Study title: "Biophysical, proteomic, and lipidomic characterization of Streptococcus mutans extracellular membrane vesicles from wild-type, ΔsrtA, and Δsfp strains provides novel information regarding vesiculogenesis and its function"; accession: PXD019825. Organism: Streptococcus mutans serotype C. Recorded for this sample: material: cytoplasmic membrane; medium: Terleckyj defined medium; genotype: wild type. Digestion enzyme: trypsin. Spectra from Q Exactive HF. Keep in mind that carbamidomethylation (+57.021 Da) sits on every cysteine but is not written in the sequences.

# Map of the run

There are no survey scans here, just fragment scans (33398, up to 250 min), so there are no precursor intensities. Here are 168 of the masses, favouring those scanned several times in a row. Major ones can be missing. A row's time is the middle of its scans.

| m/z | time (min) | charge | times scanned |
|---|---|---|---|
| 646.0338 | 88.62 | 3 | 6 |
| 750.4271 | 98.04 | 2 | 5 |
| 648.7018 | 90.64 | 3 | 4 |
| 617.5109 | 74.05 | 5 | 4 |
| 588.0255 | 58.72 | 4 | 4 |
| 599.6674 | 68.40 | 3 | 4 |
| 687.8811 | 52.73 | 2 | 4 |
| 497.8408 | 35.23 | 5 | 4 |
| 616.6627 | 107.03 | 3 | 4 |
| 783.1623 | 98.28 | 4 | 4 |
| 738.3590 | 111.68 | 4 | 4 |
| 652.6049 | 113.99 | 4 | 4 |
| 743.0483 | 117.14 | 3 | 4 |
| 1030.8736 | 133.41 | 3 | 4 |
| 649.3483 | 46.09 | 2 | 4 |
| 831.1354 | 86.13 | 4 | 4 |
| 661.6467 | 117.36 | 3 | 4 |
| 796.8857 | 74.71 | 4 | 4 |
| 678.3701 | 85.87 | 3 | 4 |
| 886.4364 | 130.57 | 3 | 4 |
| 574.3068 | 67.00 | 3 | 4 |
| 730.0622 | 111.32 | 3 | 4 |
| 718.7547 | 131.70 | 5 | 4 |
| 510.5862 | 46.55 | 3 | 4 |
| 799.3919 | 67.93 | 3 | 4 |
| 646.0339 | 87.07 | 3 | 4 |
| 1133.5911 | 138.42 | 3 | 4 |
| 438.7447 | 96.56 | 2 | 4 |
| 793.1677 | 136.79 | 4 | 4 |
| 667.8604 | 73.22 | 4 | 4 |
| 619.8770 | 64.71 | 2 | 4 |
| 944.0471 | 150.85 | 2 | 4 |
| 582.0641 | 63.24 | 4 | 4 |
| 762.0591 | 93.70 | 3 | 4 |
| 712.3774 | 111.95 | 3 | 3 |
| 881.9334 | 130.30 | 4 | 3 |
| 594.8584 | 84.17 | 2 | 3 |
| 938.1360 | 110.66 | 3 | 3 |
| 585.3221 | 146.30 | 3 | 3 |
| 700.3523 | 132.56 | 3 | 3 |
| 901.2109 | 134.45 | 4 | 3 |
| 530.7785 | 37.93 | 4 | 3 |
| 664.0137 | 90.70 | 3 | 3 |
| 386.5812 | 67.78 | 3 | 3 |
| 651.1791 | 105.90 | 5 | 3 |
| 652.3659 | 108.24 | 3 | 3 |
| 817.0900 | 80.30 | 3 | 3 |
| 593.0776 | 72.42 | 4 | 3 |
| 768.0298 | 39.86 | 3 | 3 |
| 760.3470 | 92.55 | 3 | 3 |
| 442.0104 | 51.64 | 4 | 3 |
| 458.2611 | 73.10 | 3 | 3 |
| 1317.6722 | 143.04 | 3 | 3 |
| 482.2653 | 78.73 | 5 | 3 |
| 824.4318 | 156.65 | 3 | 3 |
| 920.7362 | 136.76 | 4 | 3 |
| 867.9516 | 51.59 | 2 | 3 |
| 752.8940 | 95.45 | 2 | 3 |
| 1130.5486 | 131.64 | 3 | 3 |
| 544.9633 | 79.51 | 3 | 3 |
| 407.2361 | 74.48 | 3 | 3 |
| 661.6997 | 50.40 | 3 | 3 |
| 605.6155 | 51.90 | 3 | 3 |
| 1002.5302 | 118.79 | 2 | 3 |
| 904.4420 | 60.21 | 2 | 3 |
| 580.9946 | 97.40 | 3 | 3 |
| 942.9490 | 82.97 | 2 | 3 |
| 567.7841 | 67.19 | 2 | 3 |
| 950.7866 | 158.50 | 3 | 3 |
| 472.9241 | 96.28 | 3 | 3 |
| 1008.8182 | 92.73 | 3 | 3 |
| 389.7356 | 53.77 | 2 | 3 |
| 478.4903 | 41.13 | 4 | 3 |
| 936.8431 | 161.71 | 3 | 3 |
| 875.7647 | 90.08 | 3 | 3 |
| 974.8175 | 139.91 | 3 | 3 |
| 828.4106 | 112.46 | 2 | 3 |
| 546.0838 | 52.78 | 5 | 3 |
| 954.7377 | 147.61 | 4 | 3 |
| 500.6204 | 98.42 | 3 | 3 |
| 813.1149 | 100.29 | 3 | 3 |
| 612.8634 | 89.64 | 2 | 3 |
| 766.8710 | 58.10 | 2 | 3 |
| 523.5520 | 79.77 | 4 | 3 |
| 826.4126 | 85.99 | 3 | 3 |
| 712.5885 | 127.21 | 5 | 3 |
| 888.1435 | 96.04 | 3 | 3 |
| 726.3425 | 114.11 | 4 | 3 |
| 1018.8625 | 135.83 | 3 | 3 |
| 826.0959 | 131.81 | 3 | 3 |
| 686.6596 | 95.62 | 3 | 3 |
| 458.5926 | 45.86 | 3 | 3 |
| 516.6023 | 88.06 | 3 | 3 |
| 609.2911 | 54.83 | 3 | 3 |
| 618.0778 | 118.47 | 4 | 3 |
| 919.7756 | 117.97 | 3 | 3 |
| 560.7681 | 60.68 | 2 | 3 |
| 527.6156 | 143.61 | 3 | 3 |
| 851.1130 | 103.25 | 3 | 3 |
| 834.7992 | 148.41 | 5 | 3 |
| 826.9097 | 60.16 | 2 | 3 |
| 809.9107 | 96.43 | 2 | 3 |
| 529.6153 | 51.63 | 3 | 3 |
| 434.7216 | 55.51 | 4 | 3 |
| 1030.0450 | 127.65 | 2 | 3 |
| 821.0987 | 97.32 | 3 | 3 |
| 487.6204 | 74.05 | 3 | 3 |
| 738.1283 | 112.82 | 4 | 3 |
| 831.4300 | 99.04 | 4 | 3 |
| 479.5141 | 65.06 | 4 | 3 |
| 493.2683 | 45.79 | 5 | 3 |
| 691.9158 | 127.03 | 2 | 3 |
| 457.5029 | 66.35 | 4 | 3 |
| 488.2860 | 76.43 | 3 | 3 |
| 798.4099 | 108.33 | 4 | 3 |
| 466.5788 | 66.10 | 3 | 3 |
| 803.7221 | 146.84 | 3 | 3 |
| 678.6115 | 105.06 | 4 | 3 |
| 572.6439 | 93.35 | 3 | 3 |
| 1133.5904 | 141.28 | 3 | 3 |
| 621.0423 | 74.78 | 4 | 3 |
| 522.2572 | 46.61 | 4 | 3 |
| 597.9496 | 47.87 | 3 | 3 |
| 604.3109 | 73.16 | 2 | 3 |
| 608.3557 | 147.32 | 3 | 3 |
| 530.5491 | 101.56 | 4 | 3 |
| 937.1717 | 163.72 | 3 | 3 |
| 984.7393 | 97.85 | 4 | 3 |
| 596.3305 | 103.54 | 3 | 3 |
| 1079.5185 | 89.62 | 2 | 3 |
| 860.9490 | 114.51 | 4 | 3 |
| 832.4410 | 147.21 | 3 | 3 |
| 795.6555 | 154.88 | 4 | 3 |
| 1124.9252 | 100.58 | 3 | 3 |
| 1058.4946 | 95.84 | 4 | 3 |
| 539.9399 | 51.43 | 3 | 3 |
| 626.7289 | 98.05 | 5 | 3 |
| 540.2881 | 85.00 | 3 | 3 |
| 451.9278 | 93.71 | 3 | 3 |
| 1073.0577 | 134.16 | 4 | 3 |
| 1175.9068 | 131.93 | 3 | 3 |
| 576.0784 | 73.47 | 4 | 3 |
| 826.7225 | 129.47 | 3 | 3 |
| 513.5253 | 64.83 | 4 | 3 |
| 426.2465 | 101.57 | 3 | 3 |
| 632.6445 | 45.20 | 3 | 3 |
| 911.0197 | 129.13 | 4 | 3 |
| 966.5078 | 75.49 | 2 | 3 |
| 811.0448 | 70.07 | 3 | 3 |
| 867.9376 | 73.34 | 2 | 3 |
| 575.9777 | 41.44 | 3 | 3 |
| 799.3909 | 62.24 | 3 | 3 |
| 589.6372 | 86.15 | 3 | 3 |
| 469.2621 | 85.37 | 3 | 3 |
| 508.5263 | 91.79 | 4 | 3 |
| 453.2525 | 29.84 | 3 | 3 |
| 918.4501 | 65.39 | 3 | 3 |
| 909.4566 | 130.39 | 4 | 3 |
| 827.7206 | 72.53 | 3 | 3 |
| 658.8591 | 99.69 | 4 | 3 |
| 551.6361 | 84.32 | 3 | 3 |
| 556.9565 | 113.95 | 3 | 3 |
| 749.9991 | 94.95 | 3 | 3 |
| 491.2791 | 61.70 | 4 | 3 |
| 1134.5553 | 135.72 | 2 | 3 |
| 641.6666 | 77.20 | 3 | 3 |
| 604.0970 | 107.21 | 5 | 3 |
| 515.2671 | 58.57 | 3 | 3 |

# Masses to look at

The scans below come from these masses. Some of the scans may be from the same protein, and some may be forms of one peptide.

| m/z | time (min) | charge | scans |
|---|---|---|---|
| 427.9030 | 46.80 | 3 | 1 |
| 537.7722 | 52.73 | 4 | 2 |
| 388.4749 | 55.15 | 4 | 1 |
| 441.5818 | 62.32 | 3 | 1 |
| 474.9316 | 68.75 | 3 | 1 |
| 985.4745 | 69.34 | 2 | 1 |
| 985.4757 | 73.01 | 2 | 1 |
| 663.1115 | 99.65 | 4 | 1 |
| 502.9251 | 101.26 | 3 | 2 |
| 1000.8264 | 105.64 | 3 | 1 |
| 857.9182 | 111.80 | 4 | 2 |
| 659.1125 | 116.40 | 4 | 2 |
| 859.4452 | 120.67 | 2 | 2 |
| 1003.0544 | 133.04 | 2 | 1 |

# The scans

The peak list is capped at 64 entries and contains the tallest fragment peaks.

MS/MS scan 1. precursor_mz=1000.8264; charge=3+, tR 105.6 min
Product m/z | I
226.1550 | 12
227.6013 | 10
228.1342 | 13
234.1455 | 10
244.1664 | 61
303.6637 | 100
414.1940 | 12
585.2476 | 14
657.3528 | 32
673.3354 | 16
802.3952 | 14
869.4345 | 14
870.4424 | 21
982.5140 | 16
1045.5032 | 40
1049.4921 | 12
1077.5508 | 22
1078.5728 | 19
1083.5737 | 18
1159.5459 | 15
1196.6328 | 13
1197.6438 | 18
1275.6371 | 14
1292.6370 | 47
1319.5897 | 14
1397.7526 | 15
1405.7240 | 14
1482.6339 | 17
Identified fragments: 244.1664 y(2) +PK | 657.3528 y(6) | 1077.5508 y(10) | 1292.6370 y(12) +NT | 1405.7240 y(13) +I | 673.3354 b(5) | 802.3952 b(6) +E | 1045.5032 b(9) +SGV | 1159.5459 b(10) +N | 1319.5897 b(11) +C | 1482.6339 b(12) +Y | 226.1550 y(2)-H2O | 228.1342 internal-IN | 414.1940 internal-LGQD
Proposed sequence: FQHLFESGVNCYIINTGSYLGQDIPK
Confidence in the match: good, 90%
Next best: -
Protein: phosphoenolpyruvate carboxykinase (ATP) (IGS65_001645, A0AAX1K3W5)

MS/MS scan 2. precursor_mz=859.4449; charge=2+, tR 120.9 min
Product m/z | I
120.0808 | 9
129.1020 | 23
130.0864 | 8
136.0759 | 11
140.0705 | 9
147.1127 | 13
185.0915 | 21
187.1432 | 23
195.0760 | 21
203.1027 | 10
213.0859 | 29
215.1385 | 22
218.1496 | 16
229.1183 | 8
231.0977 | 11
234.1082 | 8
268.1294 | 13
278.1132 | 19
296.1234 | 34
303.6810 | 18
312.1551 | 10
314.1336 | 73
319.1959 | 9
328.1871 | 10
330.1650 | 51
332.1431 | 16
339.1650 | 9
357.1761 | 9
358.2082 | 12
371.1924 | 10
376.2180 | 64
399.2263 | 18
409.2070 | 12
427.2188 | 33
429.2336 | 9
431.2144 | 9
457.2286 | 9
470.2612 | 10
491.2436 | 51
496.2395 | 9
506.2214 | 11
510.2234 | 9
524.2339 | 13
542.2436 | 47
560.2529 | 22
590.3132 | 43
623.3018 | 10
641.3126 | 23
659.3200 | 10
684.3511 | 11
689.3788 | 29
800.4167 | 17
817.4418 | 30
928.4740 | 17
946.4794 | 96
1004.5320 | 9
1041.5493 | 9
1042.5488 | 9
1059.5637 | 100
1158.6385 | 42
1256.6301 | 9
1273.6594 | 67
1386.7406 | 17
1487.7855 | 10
Identified fragments: 147.1127 y(1) +K | 218.1496 y(2) +A | 319.1959 y(3) +T | 376.2180 y(4) +G | 491.2436 y(5) +D | 590.3132 y(6) +V | 689.3788 y(7) +V | 817.4418 y(8) +Q | 946.4794 y(9) +E | 1059.5637 y(10) +I | 1158.6385 y(11) +V | 1273.6594 y(12) +D | 1386.7406 y(13) +L | 1487.7855 y(14) +T | 231.0977 b(2) +ET | 332.1431 b(3) +T | 560.2529 b(5) +LD | 659.3200 b(6) +V | 129.1020 y(1)-H2O | 130.0864 y(1)-NH3 | 358.2082 y(4)-H2O | 800.4167 y(8)-NH3 | 928.4740 y(9)-H2O | 1041.5493 y(10)-H2O | 1042.5488 y(10)-NH3 | 1256.6301 y(12)-NH3 | 213.0859 b(2)-H2O | 314.1336 b(3)-H2O | 427.2188 b(4)-H2O | 542.2436 b(5)-H2O | 641.3126 b(6)-H2O | 203.1027 a(2) | 187.1432 internal-TL-CO | 215.1385 internal-TL | 229.1183 internal-LD | 312.1551 internal-TLD-H2O | 328.1871 internal-LDV | 330.1650 internal-TLD | 339.1650 internal-EQV-H2O | 357.1761 internal-EQV | 371.1924 internal-IEQ | 429.2336 internal-TLDV | 431.2144 internal-TTLD | 457.2286 internal-DVIE | 470.2612 internal-VIEQ
Proposed sequence: ETTLDVIEQVVDGTAK
Confidence in the match: firm, 99%
Next best: -
Protein: phosphoenolpyruvate carboxykinase (ATP) (IGS65_001645, A0AAX1K3W5)

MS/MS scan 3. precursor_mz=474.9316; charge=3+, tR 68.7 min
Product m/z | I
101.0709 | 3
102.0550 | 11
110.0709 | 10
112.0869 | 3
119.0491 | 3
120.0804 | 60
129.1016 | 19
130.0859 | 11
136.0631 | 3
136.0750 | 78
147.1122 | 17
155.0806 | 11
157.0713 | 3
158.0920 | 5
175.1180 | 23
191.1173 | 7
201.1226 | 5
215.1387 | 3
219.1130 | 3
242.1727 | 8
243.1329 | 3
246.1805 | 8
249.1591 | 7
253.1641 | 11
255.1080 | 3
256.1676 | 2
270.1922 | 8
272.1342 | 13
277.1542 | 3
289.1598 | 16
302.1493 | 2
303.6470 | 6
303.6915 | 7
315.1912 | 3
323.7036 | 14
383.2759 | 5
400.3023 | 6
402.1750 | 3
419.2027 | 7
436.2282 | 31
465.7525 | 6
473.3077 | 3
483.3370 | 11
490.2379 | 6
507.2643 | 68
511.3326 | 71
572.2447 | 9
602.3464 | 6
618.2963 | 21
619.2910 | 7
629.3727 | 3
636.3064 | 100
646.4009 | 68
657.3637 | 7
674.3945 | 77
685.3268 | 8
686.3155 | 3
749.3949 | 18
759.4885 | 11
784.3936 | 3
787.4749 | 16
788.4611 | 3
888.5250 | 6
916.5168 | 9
Identified fragments: 175.1180 y(1) +R | 289.1598 y(2) +N | 436.2282 y(3) +F | 507.2643 y(4) +A | 636.3064 y(5) +E | 749.3949 y(6) +L | 270.1922 b(2) +IR | 383.2759 b(3) +L | 511.3326 b(4) +Q | 256.1676 b(4)^2 | 674.3945 b(5) +Y | 787.4749 b(6) +L | 916.5168 b(7) +E | 158.0920 y(1)-NH3 | 272.1342 y(2)-NH3 | 419.2027 y(3)-NH3 | 490.2379 y(4)-NH3 | 618.2963 y(5)-H2O | 253.1641 b(2)-NH3 | 657.3637 b(5)-NH3 | 483.3370 a(4) | 646.4009 a(5) | 759.4885 a(6) | 888.5250 a(7) | 191.1173 internal-AF-CO | 215.1387 internal-LE-CO | 219.1130 internal-AF | 243.1329 internal-LE | 249.1591 internal-YL-CO | 277.1542 internal-YL | 101.0709 imm Q | 102.0550 imm E | 112.0869 imm R-NH3 | 120.0804 imm F | 136.0750 imm Y
Proposed sequence: IRLQYLEAFNR
Confidence in the match: firm, 99%
Next best: -
Protein: phosphoenolpyruvate carboxykinase (ATP) (IGS65_001645, A0AAX1K3W5)

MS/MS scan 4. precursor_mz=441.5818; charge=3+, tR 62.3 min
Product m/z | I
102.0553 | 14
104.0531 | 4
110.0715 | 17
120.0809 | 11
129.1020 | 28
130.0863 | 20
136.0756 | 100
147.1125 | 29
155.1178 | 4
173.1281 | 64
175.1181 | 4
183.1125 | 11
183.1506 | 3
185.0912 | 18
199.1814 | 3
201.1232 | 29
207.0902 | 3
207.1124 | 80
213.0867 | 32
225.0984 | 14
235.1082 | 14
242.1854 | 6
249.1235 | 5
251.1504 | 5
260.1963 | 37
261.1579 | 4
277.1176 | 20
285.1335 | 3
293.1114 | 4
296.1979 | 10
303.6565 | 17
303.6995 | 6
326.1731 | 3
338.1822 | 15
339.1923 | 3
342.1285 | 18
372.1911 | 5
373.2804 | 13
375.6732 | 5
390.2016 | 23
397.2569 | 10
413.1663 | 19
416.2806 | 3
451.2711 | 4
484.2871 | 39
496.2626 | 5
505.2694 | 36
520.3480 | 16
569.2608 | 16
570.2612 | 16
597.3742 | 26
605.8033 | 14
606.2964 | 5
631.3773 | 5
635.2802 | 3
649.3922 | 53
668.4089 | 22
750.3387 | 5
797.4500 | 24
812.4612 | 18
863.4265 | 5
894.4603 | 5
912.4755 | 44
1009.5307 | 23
Identified fragments: 147.1125 y(1) +K | 260.1963 y(2) +L | 397.2569 y(3) +H | 484.2871 y(4) +S | 597.3742 y(5) +I | 668.4089 y(6) +A | 797.4500 y(7) +E | 912.4755 y(8) +D | 1009.5307 y(9) +P | 505.2694 y(9)^2 | 201.1232 b(2) +LS | 129.1020 y(1)-H2O | 130.0863 y(1)-NH3 | 242.1854 y(2)-H2O | 894.4603 y(8)-H2O | 496.2626 y(9)-H2O^2 | 183.1125 b(2)-H2O | 296.1979 b(3)-H2O | 173.1281 a(2) | 185.0912 internal-PD-CO | 213.0867 internal-PD | 225.0984 internal-SH | 251.1504 internal-HL | 326.1731 internal-LPD | 338.1822 internal-ISH | 342.1285 internal-PDE | 413.1663 internal-PDEA | 102.0553 imm E | 110.0715 imm H
Proposed sequence: LSLPDEAISHLK
Confidence in the match: firm, 99%
Next best: -
Protein: phosphoenolpyruvate carboxykinase (ATP) (IGS65_001645, A0AAX1K3W5)

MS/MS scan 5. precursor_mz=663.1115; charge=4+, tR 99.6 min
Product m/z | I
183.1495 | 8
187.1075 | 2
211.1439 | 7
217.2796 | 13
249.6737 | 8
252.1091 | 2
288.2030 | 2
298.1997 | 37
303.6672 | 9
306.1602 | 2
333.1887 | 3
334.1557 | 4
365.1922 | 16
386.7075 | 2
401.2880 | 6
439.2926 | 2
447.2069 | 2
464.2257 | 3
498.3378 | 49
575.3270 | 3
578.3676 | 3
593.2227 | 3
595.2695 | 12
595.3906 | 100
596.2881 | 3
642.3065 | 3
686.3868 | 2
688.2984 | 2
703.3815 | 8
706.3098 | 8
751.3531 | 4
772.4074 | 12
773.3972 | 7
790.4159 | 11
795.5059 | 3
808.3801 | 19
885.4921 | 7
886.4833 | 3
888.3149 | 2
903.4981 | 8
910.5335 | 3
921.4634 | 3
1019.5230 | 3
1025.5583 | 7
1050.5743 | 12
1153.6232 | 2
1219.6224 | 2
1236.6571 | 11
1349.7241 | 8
Identified fragments: 288.2030 y(2) +IR | 401.2880 y(3) +L | 498.3378 y(4) +P | 249.6737 y(4)^2 | 595.3906 y(5) +P | 298.1997 y(5)^2 | 795.5059 y(7) +SL | 910.5335 y(8) +D | 1025.5583 y(9) +D | 365.1922 b(3) +INH | 575.3270 b(5) +PI | 703.3815 b(6) +Q | 790.4159 b(7) +S | 903.4981 b(8) +I | 1050.5743 b(9) +F | 1236.6571 b(10) +W | 1349.7241 b(11) +I | 578.3676 y(5)-NH3 | 772.4074 b(7)-H2O | 773.3972 b(7)-NH3 | 386.7075 b(7)-H2O^2 | 885.4921 b(8)-H2O | 886.4833 b(8)-NH3 | 1219.6224 b(10)-NH3 | 1019.5230 b(17)-NH3^2 | 183.1495 internal-PI-CO | 211.1439 internal-PI | 252.1091 internal-NH | 306.1602 internal-FW-CO | 334.1557 internal-FW | 447.2069 internal-WIM[Oxidation] | 686.3868 internal-PIQSIF
Proposed sequence: INHPIQSIFWIM[Oxidation]KDDSLPPLIR
Confidence in the match: firm, 99%
Next best: -
Protein: phosphoenolpyruvate carboxykinase (ATP) (IGS65_001645, A0AAX1K3W5)

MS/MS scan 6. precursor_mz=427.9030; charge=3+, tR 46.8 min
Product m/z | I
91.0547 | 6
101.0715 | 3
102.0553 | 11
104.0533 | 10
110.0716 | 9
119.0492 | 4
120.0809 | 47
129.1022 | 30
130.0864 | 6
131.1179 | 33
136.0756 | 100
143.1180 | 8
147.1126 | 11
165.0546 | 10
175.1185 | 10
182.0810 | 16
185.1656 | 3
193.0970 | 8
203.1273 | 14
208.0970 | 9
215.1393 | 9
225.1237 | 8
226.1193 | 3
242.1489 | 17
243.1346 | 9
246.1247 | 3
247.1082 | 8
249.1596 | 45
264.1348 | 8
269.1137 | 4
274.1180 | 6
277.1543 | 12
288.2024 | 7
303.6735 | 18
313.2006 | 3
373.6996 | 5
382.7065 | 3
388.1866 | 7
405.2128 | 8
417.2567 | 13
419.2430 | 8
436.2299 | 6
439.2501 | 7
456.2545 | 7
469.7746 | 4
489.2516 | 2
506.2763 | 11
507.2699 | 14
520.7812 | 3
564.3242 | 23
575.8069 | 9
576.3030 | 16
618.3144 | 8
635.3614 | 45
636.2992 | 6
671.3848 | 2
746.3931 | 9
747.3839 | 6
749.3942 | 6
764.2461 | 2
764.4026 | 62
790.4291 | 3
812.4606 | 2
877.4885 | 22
Identified fragments: 147.1126 y(1) +K | 417.2567 y(3) +NR | 564.3242 y(4) +F | 635.3614 y(5) +A | 764.4026 y(6) +E | 382.7065 y(6)^2 | 877.4885 y(7) +L | 439.2501 y(7)^2 | 520.7812 y(8)^2 +Y | 242.1489 b(2) +LQ | 405.2128 b(3) +Y | 129.1022 y(1)-H2O | 130.0864 y(1)-NH3 | 746.3931 y(6)-H2O | 747.3839 y(6)-NH3 | 373.6996 y(6)-H2O^2 | 575.8069 y(9)-H2O^2 | 225.1237 b(2)-NH3 | 388.1866 b(3)-NH3 | 215.1393 internal-LE-CO | 243.1346 internal-LE | 249.1596 internal-YL-CO | 277.1543 internal-YL | 101.0715 imm Q | 102.0553 imm E | 120.0809 imm F | 136.0756 imm Y
Proposed sequence: LQYLEAFNRK
Confidence in the match: firm, 99%
Next best: -
Protein: phosphoenolpyruvate carboxykinase (ATP) (IGS65_001645, A0AAX1K3W5)

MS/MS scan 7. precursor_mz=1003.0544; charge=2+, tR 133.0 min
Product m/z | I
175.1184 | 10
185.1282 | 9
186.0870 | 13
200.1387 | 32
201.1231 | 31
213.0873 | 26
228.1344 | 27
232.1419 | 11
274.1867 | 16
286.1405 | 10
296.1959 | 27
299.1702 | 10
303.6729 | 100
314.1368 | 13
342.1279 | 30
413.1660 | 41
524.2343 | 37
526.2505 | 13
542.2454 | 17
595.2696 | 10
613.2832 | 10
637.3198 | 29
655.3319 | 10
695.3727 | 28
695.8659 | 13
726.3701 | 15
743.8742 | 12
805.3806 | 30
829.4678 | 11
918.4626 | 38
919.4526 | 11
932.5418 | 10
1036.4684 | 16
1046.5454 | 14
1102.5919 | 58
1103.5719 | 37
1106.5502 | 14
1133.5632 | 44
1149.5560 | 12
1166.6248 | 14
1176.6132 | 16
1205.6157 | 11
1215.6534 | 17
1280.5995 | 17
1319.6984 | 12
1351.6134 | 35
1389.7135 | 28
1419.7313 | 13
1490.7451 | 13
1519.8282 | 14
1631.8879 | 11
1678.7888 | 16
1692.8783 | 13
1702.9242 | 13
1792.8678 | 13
Identified fragments: 829.4678 y(8) | 1166.6248 y(11) +SHL | 201.1231 b(2) +LS | 655.3319 b(6) | 726.3701 b(7) +A | 1176.6132 b(11) | 1419.7313 b(13) +KD | 1631.8879 b(15) +VL | 1702.9242 b(16) +A | 286.1405 y(3)-NH3 | 296.1959 b(3)-H2O | 637.3198 b(6)-H2O
Proposed sequence: LSLPDEAISHLKDVLANLG
Confidence in the match: good, 90%
Next best: -
Protein: phosphoenolpyruvate carboxykinase (ATP) (IGS65_001645, A0AAX1K3W5)
Probably mixed in: YRELQDIIAILGMDELSDEEKTLVGR, charge 3, m/z 1002.85; its peaks: 175.1184 y(1) | 805.3806 b(6) | 918.4626 b(7) | 1046.5454 y(9) | 1133.5632 y(10) | 1678.7888 y(15)

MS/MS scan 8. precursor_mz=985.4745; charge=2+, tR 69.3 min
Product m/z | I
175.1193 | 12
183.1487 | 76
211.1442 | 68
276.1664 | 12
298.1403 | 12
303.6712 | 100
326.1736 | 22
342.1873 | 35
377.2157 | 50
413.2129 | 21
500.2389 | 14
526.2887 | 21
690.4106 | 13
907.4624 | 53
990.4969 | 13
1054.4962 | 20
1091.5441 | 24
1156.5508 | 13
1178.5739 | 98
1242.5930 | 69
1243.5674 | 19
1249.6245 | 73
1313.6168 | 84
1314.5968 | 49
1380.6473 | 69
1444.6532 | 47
Identified fragments: 175.1193 y(1) +R | 276.1664 y(2) +T | 377.2157 y(3) +T | 690.4106 y(6) +TLV | 907.4624 y(8) +GC | 1054.4962 y(9) +M[Oxidation] | 1242.5930 y(11) +ST | 1313.6168 y(12) +A | 1444.6532 y(13) +M | 526.2887 b(5) | 990.4969 y(9)-CH4SO | 1091.5441 y(10)-CH4SO | 1249.6245 y(12)-CH4SO | 298.1403 b(3)-H2O | 326.1736 internal-DPI
Proposed sequence: VTDPIMASTM[Oxidation]GCTLVTTR
Confidence in the match: firm, 99%
Next best: -
Protein: phosphoenolpyruvate carboxykinase (ATP) (IGS65_001645, A0AAX1K3W5)

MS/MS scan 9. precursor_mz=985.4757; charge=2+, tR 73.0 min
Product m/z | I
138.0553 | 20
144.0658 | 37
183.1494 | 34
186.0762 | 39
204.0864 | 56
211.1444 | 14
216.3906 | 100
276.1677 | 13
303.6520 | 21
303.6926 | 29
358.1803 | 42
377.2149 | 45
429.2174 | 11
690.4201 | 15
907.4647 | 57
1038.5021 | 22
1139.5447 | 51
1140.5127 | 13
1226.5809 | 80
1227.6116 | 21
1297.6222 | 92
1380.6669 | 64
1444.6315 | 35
The same precursor as scan 8, but 4 min later. A modification may sit on another residue here, which would move the fragments between the two sites. The peaks in common include scan 8's y(2), y(3), y(6), y(8) and y(13).
Identified fragments: 276.1677 y(2) +TR | 377.2149 y(3) +T | 690.4201 y(6) +TLV | 907.4647 y(8) +GC | 1038.5021 y(9) +M | 1139.5447 y(10) +T | 1226.5809 y(11) +S | 1297.6222 y(12) +A | 1444.6315 y(13) +M[Oxidation] | 1380.6669 y(13)-CH4SO | 183.1494 internal-PI-CO | 211.1444 internal-PI | 358.1803 internal-PIM[Oxidation] | 429.2174 internal-PIM[Oxidation]A
Proposed sequence: VTDPIM[Oxidation]ASTMGCTLVTTR
Confidence in the match: firm, 99%
Next best: -
Protein: phosphoenolpyruvate carboxykinase (ATP) (IGS65_001645, A0AAX1K3W5)

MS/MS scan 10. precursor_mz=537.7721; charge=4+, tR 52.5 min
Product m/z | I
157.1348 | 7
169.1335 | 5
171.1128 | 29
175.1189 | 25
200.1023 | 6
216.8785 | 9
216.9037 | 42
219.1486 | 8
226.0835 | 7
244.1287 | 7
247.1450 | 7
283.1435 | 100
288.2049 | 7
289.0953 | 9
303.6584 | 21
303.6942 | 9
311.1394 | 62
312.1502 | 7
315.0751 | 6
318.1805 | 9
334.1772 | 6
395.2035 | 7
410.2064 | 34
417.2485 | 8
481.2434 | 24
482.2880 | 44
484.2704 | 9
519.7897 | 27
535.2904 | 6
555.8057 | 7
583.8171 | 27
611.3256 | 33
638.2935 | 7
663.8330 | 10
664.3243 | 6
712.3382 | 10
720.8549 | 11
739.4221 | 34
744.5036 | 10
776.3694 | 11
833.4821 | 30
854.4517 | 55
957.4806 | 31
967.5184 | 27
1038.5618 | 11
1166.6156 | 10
Identified fragments: 175.1189 y(1) +R | 288.2049 y(2) +L | 482.2880 y(4) +GH | 611.3256 y(5) +E | 739.4221 y(6) +K | 247.1450 y(6)^3 | 854.4517 y(7) +D | 484.2704 y(8)^2 +L | 1038.5618 y(9) +A | 519.7897 y(9)^2 | 1166.6156 y(11) +GA | 583.8171 y(11)^2 | 663.8330 y(12)^2 +C | 720.8549 y(13)^2 +N | 311.1394 b(2) +YF | 410.2064 b(3) +V | 481.2434 b(4) +A | 712.3382 y(13)-NH3^2 | 776.3694 y(14)-NH3^2 | 283.1435 a(2) | 171.1128 internal-VA | 200.1023 internal-GAA | 244.1287 internal-DK | 289.0953 internal-CGA | 318.1805 internal-FVA | 417.2485 internal-FVAV
Proposed sequence: YFVAVQNCGAALDKEGHLR
Confidence in the match: firm, 99%
Next best: -
Protein: phosphoenolpyruvate carboxykinase (ATP) (IGS65_001645, A0AAX1K3W5)

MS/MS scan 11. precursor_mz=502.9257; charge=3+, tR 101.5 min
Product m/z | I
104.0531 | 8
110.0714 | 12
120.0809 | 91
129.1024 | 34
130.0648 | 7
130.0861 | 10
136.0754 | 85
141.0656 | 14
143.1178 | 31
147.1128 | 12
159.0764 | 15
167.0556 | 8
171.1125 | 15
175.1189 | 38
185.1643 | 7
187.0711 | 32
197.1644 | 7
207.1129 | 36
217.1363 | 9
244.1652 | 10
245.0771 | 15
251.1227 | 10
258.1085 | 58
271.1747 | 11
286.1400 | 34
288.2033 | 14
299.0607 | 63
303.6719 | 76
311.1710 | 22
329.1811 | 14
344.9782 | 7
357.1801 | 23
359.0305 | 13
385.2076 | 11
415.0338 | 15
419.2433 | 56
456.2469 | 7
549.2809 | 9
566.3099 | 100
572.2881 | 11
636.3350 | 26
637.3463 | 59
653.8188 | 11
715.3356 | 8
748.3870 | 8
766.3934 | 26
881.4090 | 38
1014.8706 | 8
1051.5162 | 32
Identified fragments: 175.1189 y(1) +R | 288.2033 y(2) +L | 419.2433 y(3) +M | 566.3099 y(4) +F | 637.3463 y(5) +A | 766.3934 y(6) +E | 881.4090 y(7) +D | 1051.5162 y(9) +GL | 187.0711 b(2) +AD | 258.1085 b(3) +A | 357.1801 b(4) +V | 456.2469 b(5) +V | 271.1747 y(2)-NH3 | 549.2809 y(4)-NH3 | 748.3870 y(6)-H2O | 159.0764 a(2) | 329.1811 a(4) | 143.1178 internal-AV-CO | 171.1125 internal-AV | 245.0771 internal-DE | 286.1400 internal-DAV | 385.2076 internal-DAVV | 104.0531 imm M | 120.0809 imm F
Proposed sequence: ADAVVGLDEAFMLR
Confidence in the match: firm, 99%
Next best: -
Protein: phosphoenolpyruvate carboxykinase (ATP) (IGS65_001645, A0AAX1K3W5)

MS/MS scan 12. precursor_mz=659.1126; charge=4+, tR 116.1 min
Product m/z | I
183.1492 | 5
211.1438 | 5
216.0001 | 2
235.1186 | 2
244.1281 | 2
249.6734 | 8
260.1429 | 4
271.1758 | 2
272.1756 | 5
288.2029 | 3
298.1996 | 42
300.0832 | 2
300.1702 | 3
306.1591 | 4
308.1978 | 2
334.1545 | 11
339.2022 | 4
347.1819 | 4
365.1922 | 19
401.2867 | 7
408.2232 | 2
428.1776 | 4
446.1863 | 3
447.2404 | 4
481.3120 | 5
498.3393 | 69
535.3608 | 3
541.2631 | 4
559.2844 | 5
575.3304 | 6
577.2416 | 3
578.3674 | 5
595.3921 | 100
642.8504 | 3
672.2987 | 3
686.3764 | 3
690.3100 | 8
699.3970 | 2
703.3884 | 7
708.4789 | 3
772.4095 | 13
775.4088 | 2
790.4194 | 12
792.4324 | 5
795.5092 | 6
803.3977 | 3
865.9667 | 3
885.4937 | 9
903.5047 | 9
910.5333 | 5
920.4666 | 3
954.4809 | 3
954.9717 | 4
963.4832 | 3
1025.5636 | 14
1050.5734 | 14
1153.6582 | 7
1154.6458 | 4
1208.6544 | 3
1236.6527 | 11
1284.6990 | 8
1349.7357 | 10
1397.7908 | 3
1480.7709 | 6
Against scan 5, the neutral mass is about 16.00 Da lighter. The peaks in common include scan 5's y(3), y(4), y(4)^2, y(5), y(5)^2, y(7), y(8) and y(9).
Identified fragments: 288.2029 y(2) +IR | 401.2867 y(3) +L | 498.3393 y(4) +P | 249.6734 y(4)^2 | 595.3921 y(5) +P | 298.1996 y(5)^2 | 708.4789 y(6) +L | 795.5092 y(7) +S | 910.5333 y(8) +D | 1025.5636 y(9) +D | 1153.6582 y(10) +K | 1284.6990 y(11) +M | 642.8504 y(11)^2 | 1397.7908 y(12) +I | 699.3970 y(12)^2 | 792.4324 y(13)^2 +W | 865.9667 y(14)^2 +F | 365.1922 b(3) +INH | 575.3304 b(5) +PI | 703.3884 b(6) +Q | 790.4194 b(7) +S | 903.5047 b(8) +I | 1050.5734 b(9) +F | 1236.6527 b(10) +W | 1349.7357 b(11) +I | 1480.7709 b(12) +M | 963.4832 b(16)^2 | 271.1758 y(2)-NH3 | 481.3120 y(4)-NH3 | 578.3674 y(5)-NH3 | 347.1819 b(3)-H2O | 772.4095 b(7)-H2O | 885.4937 b(8)-H2O | 954.4809 b(16)-H2O^2 | 954.9717 b(16)-NH3^2 | 1208.6544 a(10) | 183.1492 internal-PI-CO | 211.1438 internal-PI | 235.1186 internal-HP | 244.1281 internal-KD | 260.1429 internal-MK | 272.1756 internal-WI-CO | 300.1702 internal-WI | 306.1591 internal-FW-CO | 308.1978 internal-LPP | 334.1545 internal-FW | 339.2022 internal-PIQ | 446.1863 internal-KDDS | 447.2404 internal-IFW
Proposed sequence: INHPIQSIFWIMKDDSLPPLIR
Confidence in the match: firm, 99%
Next best: -
Protein: phosphoenolpyruvate carboxykinase (ATP) (IGS65_001645, A0AAX1K3W5)

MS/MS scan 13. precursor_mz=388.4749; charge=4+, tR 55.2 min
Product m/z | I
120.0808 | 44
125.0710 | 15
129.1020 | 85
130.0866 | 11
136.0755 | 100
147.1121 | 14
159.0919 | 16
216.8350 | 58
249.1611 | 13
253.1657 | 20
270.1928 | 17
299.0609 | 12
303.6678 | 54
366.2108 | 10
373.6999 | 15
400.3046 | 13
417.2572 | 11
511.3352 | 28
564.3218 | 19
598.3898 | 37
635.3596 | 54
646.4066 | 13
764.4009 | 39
Relative to scan 3, this peptide measures about 128.10 Da heavier. Shared peaks include scan 3's b(2) and b(4). Shifted by that mass: scan 3's y(2) to 417.2572 (y(3) here), y(3) to 564.3218 (y(4) here), y(4) to 635.3596 (y(5) here), y(5) to 764.4009 (y(6) here).
Identified fragments: 147.1121 y(1) +K | 417.2572 y(3) +NR | 564.3218 y(4) +F | 635.3596 y(5) +A | 764.4009 y(6) +E | 270.1928 b(2) +IR | 511.3352 b(4) +LQ | 129.1020 y(1)-H2O | 130.0866 y(1)-NH3 | 373.6999 y(6)-H2O^2 | 253.1657 b(2)-NH3 | 120.0808 imm F | 136.0755 imm Y
Proposed sequence: IRLQYLEAFNRK
Confidence in the match: firm, 99%
Next best: -
Protein: phosphoenolpyruvate carboxykinase (ATP) (IGS65_001645, A0AAX1K3W5)

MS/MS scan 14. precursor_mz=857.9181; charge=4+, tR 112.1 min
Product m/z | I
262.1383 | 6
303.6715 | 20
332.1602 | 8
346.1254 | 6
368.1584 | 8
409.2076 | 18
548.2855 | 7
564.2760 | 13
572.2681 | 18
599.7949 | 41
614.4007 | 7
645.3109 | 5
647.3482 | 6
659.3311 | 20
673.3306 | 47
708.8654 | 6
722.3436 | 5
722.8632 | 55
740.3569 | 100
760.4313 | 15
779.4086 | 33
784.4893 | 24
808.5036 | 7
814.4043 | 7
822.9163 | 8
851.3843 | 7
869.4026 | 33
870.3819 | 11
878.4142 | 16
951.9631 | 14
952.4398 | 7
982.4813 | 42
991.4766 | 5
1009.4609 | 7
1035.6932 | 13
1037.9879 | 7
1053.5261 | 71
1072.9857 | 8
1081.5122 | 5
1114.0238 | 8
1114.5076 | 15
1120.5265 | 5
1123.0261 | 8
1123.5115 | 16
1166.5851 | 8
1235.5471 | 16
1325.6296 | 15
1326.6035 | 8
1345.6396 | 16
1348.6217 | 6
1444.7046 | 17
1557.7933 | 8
Identified fragments: 262.1383 y(2) +DK | 409.2076 y(3) +F | 572.2681 y(4) +Y | 740.3569 y(6) +PA | 869.4026 y(7) +E | 982.4813 y(8) +L | 1053.5261 y(9) +A | 548.2855 b(4) | 647.3482 b(5) +V | 760.4313 b(6) +L | 564.2760 b(9)^2 +HDD | 599.7949 b(10)^2 +A | 1345.6396 b(11) +F | 673.3306 b(11)^2 | 1444.7046 b(12) +V | 722.8632 b(12)^2 | 1557.7933 b(13) +I | 779.4086 b(13)^2 | 822.9163 b(14)^2 +S | 951.9631 b(16)^2 +EE | 1009.4609 b(17)^2 +D | 1037.9879 b(18)^2 +G | 1081.5122 b(19)^2 +S | 722.3436 y(6)-H2O | 851.3843 y(7)-H2O | 1326.6035 y(24)-NH3^2 | 814.4043 b(14)-NH3^2 | 1072.9857 b(19)-NH3^2 | 1123.0261 b(20)-H2O^2 | 1123.5115 b(20)-NH3^2 | 332.1602 internal-PAY | 346.1254 internal-SEE
Proposed sequence: YRIDVLHDDAFVISEEDGSTIALEPAYFDK
Confidence in the match: firm, 99%
Next best: -
Protein: phosphoenolpyruvate carboxykinase (ATP) (IGS65_001645, A0AAX1K3W5)

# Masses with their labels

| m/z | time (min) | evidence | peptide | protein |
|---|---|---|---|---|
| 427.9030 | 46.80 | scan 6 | LQYLEAFNRK | phosphoenolpyruvate carboxykinase (ATP) (A0AAX1K3W5) |
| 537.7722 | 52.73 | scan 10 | YFVAVQNCGAALDKEGHLR | phosphoenolpyruvate carboxykinase (ATP) (A0AAX1K3W5) |
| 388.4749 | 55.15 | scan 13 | IRLQYLEAFNRK | phosphoenolpyruvate carboxykinase (ATP) (A0AAX1K3W5) |
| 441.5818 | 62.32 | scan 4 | LSLPDEAISHLK | phosphoenolpyruvate carboxykinase (ATP) (A0AAX1K3W5) |
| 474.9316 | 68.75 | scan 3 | IRLQYLEAFNR | phosphoenolpyruvate carboxykinase (ATP) (A0AAX1K3W5) |
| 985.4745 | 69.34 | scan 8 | VTDPIMASTM[Oxidation]GCTLVTTR | phosphoenolpyruvate carboxykinase (ATP) (A0AAX1K3W5) |
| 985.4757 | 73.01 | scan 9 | VTDPIM[Oxidation]ASTMGCTLVTTR | phosphoenolpyruvate carboxykinase (ATP) (A0AAX1K3W5) |
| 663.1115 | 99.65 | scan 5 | INHPIQSIFWIM[Oxidation]KDDSLPPLIR | phosphoenolpyruvate carboxykinase (ATP) (A0AAX1K3W5) |
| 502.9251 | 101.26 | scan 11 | ADAVVGLDEAFMLR | phosphoenolpyruvate carboxykinase (ATP) (A0AAX1K3W5) |
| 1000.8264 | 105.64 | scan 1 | FQHLFESGVNCYIINTGSYLGQDIPK | phosphoenolpyruvate carboxykinase (ATP) (A0AAX1K3W5) |
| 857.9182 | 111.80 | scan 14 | YRIDVLHDDAFVISEEDGSTIALEPAYFDK | phosphoenolpyruvate carboxykinase (ATP) (A0AAX1K3W5) |
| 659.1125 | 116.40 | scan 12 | INHPIQSIFWIMKDDSLPPLIR | phosphoenolpyruvate carboxykinase (ATP) (A0AAX1K3W5) |
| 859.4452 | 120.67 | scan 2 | ETTLDVIEQVVDGTAK | phosphoenolpyruvate carboxykinase (ATP) (A0AAX1K3W5) |
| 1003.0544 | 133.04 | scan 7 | LSLPDEAISHLKDVLANLG | phosphoenolpyruvate carboxykinase (ATP) (A0AAX1K3W5) |

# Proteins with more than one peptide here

- Scans 1, 2, 3, 4, 5, 6, 7, 8, 9, 10, 11, 12, 13 and 14: 12 peptides of phosphoenolpyruvate carboxykinase (ATP) (IGS65_001645, A0AAX1K3W5). These scans cover residues 123-136, 275-304, 317-335, 362-401, 435-476, 513-524 and 528-546 of its 546 residues.